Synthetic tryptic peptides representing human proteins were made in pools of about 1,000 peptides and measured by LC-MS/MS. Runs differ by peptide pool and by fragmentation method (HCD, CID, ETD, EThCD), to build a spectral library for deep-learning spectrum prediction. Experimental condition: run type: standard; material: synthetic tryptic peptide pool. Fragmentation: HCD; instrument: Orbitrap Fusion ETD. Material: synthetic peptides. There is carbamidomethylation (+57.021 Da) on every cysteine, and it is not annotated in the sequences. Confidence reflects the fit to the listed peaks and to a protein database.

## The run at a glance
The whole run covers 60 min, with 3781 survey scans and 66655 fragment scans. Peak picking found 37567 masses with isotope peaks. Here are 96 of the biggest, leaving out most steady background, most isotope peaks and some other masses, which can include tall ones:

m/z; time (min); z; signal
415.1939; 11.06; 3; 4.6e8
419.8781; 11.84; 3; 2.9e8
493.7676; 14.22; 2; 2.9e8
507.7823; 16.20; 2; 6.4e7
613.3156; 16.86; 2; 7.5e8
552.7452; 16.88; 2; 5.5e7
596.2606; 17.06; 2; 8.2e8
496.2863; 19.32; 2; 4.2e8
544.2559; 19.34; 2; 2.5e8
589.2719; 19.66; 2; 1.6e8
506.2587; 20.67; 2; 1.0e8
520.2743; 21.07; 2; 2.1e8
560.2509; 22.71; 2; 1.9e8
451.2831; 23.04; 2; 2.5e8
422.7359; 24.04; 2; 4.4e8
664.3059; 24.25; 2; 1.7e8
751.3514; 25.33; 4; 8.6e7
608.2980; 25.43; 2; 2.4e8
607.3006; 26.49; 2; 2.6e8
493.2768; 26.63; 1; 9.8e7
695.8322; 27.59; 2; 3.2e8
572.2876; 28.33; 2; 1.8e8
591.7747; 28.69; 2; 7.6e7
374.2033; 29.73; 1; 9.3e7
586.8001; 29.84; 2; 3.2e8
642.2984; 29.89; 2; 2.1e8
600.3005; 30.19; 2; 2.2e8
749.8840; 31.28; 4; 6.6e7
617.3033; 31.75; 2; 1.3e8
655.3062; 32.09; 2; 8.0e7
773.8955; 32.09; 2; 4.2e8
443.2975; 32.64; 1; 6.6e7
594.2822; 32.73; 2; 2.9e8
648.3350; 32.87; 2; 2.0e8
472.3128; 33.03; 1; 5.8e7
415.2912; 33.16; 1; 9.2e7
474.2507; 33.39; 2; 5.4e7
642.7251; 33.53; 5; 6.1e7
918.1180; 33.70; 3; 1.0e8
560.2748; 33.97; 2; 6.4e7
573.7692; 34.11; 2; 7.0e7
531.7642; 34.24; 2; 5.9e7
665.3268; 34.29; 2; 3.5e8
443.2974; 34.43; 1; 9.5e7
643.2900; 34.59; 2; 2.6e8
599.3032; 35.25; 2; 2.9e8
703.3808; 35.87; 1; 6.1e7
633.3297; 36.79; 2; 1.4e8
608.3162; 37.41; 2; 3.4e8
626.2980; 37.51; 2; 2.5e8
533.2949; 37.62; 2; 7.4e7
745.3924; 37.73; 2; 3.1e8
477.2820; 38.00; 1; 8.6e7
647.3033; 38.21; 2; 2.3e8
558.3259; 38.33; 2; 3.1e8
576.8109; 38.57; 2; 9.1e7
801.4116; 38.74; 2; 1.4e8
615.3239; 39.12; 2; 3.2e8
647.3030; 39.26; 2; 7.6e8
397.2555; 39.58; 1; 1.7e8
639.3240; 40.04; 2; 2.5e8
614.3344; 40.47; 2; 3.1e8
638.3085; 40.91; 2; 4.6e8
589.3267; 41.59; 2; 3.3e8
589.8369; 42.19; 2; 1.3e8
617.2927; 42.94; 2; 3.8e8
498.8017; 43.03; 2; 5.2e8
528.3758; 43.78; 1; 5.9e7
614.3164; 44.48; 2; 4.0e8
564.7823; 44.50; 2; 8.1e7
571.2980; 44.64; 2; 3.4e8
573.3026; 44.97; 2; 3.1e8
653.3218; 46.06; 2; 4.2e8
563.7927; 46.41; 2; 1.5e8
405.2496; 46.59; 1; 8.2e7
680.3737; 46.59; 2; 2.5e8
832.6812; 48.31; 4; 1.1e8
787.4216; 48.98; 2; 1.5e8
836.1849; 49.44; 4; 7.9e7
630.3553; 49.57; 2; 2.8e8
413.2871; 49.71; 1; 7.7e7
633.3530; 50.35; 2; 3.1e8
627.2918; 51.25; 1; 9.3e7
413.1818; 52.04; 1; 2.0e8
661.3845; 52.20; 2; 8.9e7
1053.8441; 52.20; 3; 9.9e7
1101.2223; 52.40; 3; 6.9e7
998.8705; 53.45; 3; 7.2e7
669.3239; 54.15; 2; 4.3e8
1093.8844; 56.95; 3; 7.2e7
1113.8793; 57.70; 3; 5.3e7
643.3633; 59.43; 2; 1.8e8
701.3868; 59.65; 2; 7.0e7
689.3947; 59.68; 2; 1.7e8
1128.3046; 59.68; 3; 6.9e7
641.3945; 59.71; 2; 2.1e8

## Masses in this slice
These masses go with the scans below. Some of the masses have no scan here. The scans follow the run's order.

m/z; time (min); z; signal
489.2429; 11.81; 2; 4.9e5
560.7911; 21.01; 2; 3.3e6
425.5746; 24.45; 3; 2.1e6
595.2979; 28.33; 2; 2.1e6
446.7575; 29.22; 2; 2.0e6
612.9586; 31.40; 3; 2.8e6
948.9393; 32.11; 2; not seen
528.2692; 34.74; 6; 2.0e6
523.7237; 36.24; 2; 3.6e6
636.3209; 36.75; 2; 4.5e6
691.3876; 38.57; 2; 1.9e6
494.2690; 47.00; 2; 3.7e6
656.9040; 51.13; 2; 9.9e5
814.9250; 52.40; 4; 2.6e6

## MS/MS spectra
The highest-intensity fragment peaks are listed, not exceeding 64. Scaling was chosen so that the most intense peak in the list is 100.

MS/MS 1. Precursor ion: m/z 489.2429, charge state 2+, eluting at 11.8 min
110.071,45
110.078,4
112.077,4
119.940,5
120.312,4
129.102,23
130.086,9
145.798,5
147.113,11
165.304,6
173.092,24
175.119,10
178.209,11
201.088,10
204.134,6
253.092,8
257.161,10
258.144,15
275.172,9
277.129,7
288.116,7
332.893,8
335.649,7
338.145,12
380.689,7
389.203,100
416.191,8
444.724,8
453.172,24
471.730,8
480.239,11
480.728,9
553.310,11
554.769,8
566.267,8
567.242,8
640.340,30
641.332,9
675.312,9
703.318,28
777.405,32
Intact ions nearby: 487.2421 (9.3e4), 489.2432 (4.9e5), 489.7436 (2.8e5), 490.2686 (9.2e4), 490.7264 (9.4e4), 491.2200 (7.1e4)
Assigned peaks: 147.113 = y1 +K, 275.172 = y2 +Q, 640.340 = y5 +DLH, 777.405 = y6 +H, 389.203 = y6^2, 201.088 = b2 +AE, 338.145 = b3 +H, 453.172 = b4 +D, 566.267 = b5 +L, 703.318 = b6 +H, 416.191 = b7^2 +Q, 129.102 = y1-H2O, 130.086 = y1-NH3, 257.161 = y2-H2O, 258.144 = y2-NH3, 380.689 = y6-NH3^2, 444.724 = y7-H2O^2, 173.092 = a2, 675.312 = a6, 480.239 = precursor-H2O^2, 480.728 = precursor-NH3^2, 253.092 = int HD, 110.071 = H immonium, 641.332 = y5+i
Putative peptide: AEHDLHQK (secure, 99%)

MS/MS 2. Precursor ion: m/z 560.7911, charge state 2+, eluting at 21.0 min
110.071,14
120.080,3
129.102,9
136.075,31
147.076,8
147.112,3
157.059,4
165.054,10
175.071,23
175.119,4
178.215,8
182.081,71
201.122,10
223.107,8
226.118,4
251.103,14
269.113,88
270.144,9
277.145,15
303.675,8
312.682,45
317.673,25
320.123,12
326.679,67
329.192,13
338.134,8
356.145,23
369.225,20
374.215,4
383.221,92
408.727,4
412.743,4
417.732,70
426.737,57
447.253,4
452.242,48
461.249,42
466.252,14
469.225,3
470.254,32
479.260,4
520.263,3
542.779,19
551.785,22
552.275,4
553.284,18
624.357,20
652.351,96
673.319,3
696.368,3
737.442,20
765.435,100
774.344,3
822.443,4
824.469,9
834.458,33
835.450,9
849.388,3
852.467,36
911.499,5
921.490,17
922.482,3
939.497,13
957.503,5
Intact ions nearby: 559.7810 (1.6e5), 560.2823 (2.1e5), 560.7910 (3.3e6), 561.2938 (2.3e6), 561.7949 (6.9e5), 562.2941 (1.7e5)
Assigned peaks: 182.081 = y1 +Y, 269.113 = y2 +S, 356.145 = y3 +S, 469.225 = y4 +L, 329.192 = b3 +TAR, 466.252 = b4 +H, 553.284 = b5 +S, 277.145 = b5^2, 652.351 = b6 +V, 326.679 = b6^2, 765.435 = b7 +L, 383.221 = b7^2, 852.467 = b8 +S, 426.737 = b8^2, 939.497 = b9 +S, 470.254 = b9^2, 251.103 = y2-H2O, 338.134 = y3-H2O, 317.673 = b6-H2O^2, 374.215 = b7-H2O^2, 834.458 = b8-H2O, 417.732 = b8-H2O^2, 921.490 = b9-H2O, 461.249 = b9-H2O^2, 624.357 = a6, 737.442 = a7, 824.469 = a8, 911.499 = a9, 551.785 = precursor-H2O^2, 552.275 = precursor-NH3^2, 147.076 = int SS-CO, 157.059 = int SS-H2O, 175.071 = int SS, 201.122 = int LS, 452.242 = int ARHS, 110.071 = H immonium, 136.075 = Y immonium, 835.450 = b8-H2O+i, 922.482 = b9-H2O+i
Putative peptide: TARHSVLSSY (secure, 99%)

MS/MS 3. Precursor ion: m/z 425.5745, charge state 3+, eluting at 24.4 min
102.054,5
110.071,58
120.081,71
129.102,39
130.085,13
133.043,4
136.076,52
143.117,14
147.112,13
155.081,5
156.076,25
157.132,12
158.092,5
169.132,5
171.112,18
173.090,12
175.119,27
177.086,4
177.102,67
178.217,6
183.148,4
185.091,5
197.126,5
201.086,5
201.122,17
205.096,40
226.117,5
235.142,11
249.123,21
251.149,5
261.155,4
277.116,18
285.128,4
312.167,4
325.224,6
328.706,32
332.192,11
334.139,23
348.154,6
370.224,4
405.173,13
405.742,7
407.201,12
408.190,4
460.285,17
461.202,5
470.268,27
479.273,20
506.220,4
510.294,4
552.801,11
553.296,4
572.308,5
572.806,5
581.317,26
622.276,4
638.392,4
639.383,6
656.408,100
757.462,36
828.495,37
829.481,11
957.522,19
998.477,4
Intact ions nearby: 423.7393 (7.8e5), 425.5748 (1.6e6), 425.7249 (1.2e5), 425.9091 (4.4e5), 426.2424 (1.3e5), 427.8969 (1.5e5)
Assigned peaks: 147.112 = y1 +K, 261.155 = y2 +N, 332.192 = y3 +A, 460.285 = y4 +K, 656.408 = y6 +PV, 328.706 = y6^2, 757.462 = y7 +T, 828.495 = y8 +A, 957.522 = y9 +E, 479.273 = y9^2, 552.801 = y10^2 +F, 581.317 = y11^2 +G, 171.112 = b2 +IG, 129.102 = y1-H2O, 130.085 = y1-NH3, 639.383 = y6-NH3, 370.224 = y7-H2O^2, 405.742 = y8-H2O^2, 470.268 = y9-H2O^2, 572.308 = y11-H2O^2, 572.806 = y11-NH3^2, 143.117 = a2, 155.081 = int AT-H2O, 169.132 = int PV-CO, 173.090 = int AT, 177.102 = int GF-CO, 197.126 = int PV, 201.086 = int EA, 205.096 = int GF, 249.123 = int FE-CO, 277.116 = int FE, 325.224 = int PVK, 334.139 = int GFE, 348.154 = int FEA, 405.173 = int GFEA, 510.294 = int PVKAN, 102.054 = E immonium, 120.081 = F immonium, 553.296 = y10^2+i
Putative peptide: IGFEATPVKANK (secure, 99%)

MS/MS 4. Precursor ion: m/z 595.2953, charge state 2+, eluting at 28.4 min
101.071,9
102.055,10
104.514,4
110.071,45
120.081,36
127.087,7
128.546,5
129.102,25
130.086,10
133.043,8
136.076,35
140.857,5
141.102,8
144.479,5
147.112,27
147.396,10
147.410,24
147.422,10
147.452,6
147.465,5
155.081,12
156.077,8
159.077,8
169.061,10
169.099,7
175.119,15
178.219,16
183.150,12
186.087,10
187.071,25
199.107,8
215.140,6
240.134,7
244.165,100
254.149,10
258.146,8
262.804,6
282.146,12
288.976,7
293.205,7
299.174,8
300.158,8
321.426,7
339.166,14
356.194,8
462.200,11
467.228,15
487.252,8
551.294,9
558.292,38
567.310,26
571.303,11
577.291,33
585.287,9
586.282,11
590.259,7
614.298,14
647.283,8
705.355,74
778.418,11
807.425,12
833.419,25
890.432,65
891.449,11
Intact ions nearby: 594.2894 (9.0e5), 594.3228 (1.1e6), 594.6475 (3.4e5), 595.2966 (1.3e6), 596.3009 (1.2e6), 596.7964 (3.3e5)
Assigned peaks: 147.112 = y1 +K, 244.165 = y2 +P, 487.252 = y4 +QD, 558.292 = y5 +A, 705.355 = y6 +F, 833.419 = y7 +Q, 890.432 = y8 +G, 187.071 = b2 +EG, 300.158 = b3 +L, 129.102 = y1-H2O, 130.086 = y1-NH3, 169.061 = b2-H2O, 282.146 = b3-H2O, 339.166 = b4-H2O, 467.228 = b5-H2O, 614.298 = b6-H2O, 102.055 = a1, 159.077 = a2, 586.282 = precursor-H2O^2, 186.087 = int GQ, 299.174 = int LGQ, 356.194 = int GLGQ, 462.200 = int FAQD, 101.071 = Q immonium, 120.081 = F immonium, 891.449 = y8+i
Putative peptide: EGLGQFAQDPK (secure, 99%)

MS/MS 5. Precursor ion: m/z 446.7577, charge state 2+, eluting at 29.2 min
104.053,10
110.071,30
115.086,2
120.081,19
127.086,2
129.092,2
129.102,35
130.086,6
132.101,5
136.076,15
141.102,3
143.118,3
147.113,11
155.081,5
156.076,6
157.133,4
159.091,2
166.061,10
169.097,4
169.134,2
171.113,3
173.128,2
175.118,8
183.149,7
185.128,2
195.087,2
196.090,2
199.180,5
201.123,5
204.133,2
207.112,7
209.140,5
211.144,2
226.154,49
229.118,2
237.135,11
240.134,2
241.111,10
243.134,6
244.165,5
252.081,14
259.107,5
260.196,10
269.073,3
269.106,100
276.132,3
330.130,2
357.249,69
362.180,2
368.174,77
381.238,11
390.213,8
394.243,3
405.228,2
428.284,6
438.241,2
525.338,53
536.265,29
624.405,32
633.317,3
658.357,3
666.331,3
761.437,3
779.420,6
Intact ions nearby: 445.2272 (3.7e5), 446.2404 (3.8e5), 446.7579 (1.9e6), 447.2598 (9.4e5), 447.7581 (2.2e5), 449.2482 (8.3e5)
Assigned peaks: 132.101 = y1 +L, 260.196 = y2 +K, 357.249 = y3 +P, 428.284 = y4 +A, 525.338 = y5 +P, 624.405 = y6 +V, 381.238 = y7^2 +H, 269.106 = b2 +MH, 368.174 = b3 +V, 536.265 = b5 +PA, 633.317 = b6 +P, 241.111 = a2, 438.241 = precursor-NH3^2, 141.102 = int PA-CO, 169.097 = int PA, 209.140 = int HV-CO, 226.154 = int PK, 237.135 = int HV, 394.243 = int PAPK, 405.228 = int HVPA, 104.053 = M immonium, 110.071 = H immonium
Putative peptide: MHVPAPKL (secure, 99%)

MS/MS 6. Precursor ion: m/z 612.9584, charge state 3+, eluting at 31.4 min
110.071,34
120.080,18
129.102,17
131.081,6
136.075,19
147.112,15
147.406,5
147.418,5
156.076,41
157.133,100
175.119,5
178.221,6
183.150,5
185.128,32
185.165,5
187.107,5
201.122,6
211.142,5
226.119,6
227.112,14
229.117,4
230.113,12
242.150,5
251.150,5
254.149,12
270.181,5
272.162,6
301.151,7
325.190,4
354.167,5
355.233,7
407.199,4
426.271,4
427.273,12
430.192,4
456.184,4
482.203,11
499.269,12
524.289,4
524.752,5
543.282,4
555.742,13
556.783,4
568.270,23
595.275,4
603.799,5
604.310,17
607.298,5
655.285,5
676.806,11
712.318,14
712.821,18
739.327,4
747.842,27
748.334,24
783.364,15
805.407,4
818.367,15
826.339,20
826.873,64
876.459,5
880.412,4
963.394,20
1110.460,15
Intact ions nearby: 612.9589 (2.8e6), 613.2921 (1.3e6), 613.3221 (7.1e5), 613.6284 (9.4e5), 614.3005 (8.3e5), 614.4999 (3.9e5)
Assigned peaks: 156.076 = y1 +H, 227.112 = y2 +A, 456.184 = y4 +ND, 655.285 = y6 +AQ, 826.339 = y8 +GN, 963.394 = y9 +H, 482.203 = y9^2, 1110.460 = y10 +F, 555.742 = y10^2, 676.806 = y12^2 +EI, 712.318 = y13^2 +A, 747.842 = y14^2 +A, 783.364 = y15^2 +A, 826.873 = y16^2 +S, 185.128 = b2 +AI, 272.162 = b3 +S, 739.327 = y14-NH3^2, 818.367 = y16-NH3^2, 254.149 = b3-H2O, 325.190 = b4-H2O, 157.133 = a2, 607.298 = precursor-NH3^3, 201.122 = int IS, 230.113 = int SAA, 301.151 = int SAAA, 110.071 = H immonium, 120.080 = F immonium, 712.821 = y13^2+i, 748.334 = y14^2+i
Putative peptide: AISAAAEIFHGNAQNDAH (secure, 99%)

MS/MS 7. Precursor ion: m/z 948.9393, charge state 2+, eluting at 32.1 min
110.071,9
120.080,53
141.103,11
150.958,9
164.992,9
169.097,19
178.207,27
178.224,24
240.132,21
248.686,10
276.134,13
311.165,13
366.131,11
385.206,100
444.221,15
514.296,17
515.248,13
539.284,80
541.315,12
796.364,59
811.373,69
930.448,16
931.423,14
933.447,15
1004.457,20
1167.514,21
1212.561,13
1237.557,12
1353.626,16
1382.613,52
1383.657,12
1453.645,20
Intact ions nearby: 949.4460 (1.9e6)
Assigned peaks: 385.206 = y4, 539.284 = y6 +PG, 796.364 = y8 +PC, 1004.457 = y10 +AH, 1167.514 = y11 +Y, 1382.613 = y13 +SQ, 1453.645 = y14 +A, 811.373 = y16^2 +PA, 276.134 = b3 +AGF, 444.221 = b5 +PA, 141.103 = int PA-CO, 169.097 = int PA, 240.132 = int PAA, 110.071 = H immonium, 120.080 = F immonium
Putative peptide: AGFPAASQYAHPCPGPPTA (secure, 99%)

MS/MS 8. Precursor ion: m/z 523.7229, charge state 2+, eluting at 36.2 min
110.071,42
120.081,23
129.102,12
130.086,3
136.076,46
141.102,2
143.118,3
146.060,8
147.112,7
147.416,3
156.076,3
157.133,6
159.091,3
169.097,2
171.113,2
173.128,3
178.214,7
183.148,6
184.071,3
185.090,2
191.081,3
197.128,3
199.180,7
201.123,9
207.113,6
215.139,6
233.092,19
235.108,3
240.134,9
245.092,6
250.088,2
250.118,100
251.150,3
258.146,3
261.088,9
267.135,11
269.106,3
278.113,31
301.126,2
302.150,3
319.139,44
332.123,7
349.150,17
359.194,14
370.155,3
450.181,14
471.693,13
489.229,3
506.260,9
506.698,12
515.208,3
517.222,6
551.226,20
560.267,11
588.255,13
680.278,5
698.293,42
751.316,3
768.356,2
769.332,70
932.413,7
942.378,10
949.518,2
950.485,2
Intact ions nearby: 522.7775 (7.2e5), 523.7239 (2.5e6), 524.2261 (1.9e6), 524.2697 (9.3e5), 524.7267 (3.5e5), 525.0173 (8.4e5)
Assigned peaks: 319.139 = y2 +HY, 450.181 = y3 +M, 551.226 = y4 +T, 698.293 = y5 +F, 769.332 = y6 +A, 278.113 = b2 +NY, 349.150 = b3 +A, 301.126 = y2-H2O, 680.278 = y5-H2O, 751.316 = y6-H2O, 261.088 = b2-NH3, 332.123 = b3-NH3, 250.118 = a2, 515.208 = precursor-NH3^2, 207.113 = int YA-CO, 233.092 = int TM, 235.108 = int YA, 269.106 = int MH, 370.155 = int TMH, 517.222 = int FTMH, 110.071 = H immonium, 120.081 = F immonium, 136.076 = Y immonium
Putative peptide: NYAFTMHY (secure, 99%)

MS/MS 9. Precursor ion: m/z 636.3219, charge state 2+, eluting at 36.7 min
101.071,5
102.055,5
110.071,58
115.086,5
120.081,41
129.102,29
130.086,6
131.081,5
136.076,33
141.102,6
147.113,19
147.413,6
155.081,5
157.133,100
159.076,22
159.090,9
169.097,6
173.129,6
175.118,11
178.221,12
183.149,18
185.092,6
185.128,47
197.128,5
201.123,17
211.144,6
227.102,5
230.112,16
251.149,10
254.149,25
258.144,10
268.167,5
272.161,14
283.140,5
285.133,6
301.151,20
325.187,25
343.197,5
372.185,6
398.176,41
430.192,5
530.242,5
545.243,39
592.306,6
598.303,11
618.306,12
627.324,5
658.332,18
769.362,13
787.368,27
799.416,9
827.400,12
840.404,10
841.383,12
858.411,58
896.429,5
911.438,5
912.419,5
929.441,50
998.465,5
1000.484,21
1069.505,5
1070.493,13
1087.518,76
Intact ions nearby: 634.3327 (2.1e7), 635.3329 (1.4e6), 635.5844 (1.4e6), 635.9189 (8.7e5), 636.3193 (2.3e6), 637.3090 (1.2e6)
Compared with scan 6, this peptide measures about 565.22 Da lighter. Shared peaks include that scan's b2 and b3. Shifted by that mass: that scan's y9 to 398.176 (y4 here), y10 to 545.243 (y5 here).
Assigned peaks: 398.176 = y4, 545.243 = y5 +F, 658.332 = y6 +I, 787.368 = y7 +E, 858.411 = y8 +A, 929.441 = y9 +A, 1000.484 = y10 +A, 1087.518 = y11 +S, 185.128 = b2 +AI, 272.161 = b3 +S, 343.197 = b4 +A, 769.362 = y7-H2O, 840.404 = y8-H2O, 841.383 = y8-NH3, 911.438 = y9-H2O, 912.419 = y9-NH3, 1069.505 = y11-H2O, 1070.493 = y11-NH3, 254.149 = b3-H2O, 325.187 = b4-H2O, 157.133 = a2, 627.324 = precursor-H2O^2, 131.081 = int SA-CO, 159.076 = int SA, 173.129 = int IS-CO, 201.123 = int IS, 230.112 = int SAA, 285.133 = int FH, 301.151 = int SAAA, 102.055 = E immonium, 110.071 = H immonium, 120.081 = F immonium
Putative peptide: AISAAAEIFHGNA (secure, 99%)

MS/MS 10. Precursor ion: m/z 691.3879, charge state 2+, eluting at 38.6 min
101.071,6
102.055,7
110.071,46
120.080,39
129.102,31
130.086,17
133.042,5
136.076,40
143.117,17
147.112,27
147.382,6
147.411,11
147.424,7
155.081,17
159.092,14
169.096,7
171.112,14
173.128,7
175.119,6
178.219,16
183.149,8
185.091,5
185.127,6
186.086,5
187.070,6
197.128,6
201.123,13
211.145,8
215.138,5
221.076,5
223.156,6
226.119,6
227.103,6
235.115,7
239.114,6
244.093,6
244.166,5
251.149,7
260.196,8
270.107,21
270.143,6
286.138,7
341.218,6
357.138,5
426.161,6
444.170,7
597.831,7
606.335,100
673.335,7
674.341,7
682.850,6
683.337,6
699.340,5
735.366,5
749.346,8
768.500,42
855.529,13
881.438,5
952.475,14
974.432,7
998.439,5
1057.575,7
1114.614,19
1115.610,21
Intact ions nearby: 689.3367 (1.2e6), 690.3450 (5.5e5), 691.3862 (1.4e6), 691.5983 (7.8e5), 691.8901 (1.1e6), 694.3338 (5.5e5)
Assigned peaks: 147.112 = y1 +K, 260.196 = y2 +I, 768.500 = y7, 855.529 = y8 +S, 1057.575 = y10 +DS, 1114.614 = y11 +G, 606.335 = y12^2 +P, 171.112 = b2 +GL, 952.475 = b10, 129.102 = y1-H2O, 130.086 = y1-NH3, 597.831 = y12-NH3^2, 143.117 = a2, 270.107 = int PGD, 341.218 = int LQV, 357.138 = int PGDS, 444.170 = int PGDSS, 101.071 = Q immonium, 1115.610 = y11+i
Putative peptide: GLPGDSSPLQVAIK (secure, 99%)

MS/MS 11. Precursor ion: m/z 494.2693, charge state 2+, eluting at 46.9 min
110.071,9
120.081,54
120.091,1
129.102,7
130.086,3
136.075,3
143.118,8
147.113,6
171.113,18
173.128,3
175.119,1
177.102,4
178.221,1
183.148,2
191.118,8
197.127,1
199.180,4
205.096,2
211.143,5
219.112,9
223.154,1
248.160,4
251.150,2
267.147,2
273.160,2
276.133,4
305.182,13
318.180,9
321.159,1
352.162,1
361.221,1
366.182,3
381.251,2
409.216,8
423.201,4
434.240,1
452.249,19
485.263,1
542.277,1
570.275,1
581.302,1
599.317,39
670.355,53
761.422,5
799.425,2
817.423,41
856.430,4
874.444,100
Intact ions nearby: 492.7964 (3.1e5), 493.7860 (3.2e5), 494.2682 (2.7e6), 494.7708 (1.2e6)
Assigned peaks: 147.113 = y1 +K, 248.160 = y2 +T, 305.182 = y3 +G, 452.249 = y4 +F, 599.317 = y5 +F, 670.355 = y6 +A, 817.423 = y7 +F, 409.216 = y7^2, 874.444 = y8 +G, 171.113 = b2 +LG, 318.180 = b3 +F, 129.102 = y1-H2O, 130.086 = y1-NH3, 434.240 = y4-H2O, 581.302 = y5-H2O, 856.430 = y8-H2O, 143.118 = a2, 485.263 = precursor-H2O^2, 177.102 = int GF-CO, 191.118 = int FA-CO, 205.096 = int GF, 219.112 = int FA, 276.133 = int GFA, 352.162 = int FFG, 366.182 = int FAF, 423.201 = int GFAF, 120.081 = F immonium
Putative peptide: LGFAFFGTK (secure, 99%)

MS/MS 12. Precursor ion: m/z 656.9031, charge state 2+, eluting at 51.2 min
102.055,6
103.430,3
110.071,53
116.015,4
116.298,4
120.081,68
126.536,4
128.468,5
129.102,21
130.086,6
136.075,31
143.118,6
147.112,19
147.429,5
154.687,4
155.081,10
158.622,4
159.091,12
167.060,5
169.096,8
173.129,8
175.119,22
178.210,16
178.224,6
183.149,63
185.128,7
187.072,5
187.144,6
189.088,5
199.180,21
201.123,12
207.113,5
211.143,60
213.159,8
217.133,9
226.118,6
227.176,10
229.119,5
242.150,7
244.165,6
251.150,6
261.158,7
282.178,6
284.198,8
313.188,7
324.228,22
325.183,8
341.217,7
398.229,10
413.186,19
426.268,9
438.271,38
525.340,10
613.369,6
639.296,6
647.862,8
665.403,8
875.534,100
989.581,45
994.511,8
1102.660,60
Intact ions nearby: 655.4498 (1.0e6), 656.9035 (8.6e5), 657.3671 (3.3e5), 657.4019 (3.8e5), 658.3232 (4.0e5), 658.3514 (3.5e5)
Assigned peaks: 175.119 = y1 +R, 665.403 = y5, 875.534 = y7 +PL, 989.581 = y8 +N, 1102.660 = y9 +L, 211.143 = b2 +PI, 324.228 = b3 +L, 438.271 = b4 +N, 183.149 = a2, 199.180 = int IL-CO, 227.176 = int IL, 325.183 = int LNP, 341.217 = int ILN, 136.075 = Y immonium
Putative peptide: PILNPLIYTLR (favoured, 80%) or PLLNPLIYTLR (outside chance, 5%) or PLLNPIIYTLR (outside chance, 5%) or PILNPIIYTLR (outside chance, 5%)

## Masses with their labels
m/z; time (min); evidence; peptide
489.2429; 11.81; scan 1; AEHDLHQK
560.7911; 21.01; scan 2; TARHSVLSSY
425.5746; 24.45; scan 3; IGFEATPVKANK
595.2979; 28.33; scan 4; EGLGQFAQDPK
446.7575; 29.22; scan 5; MHVPAPKL
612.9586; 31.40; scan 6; AISAAAEIFHGNAQNDAH
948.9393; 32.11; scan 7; AGFPAASQYAHPCPGPPTA
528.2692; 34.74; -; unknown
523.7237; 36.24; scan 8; NYAFTMHY
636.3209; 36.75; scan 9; AISAAAEIFHGNA
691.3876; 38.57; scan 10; GLPGDSSPLQVAIK
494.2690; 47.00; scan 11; LGFAFFGTK
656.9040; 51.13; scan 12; PILNPLIYTLR (I or L uncertain)
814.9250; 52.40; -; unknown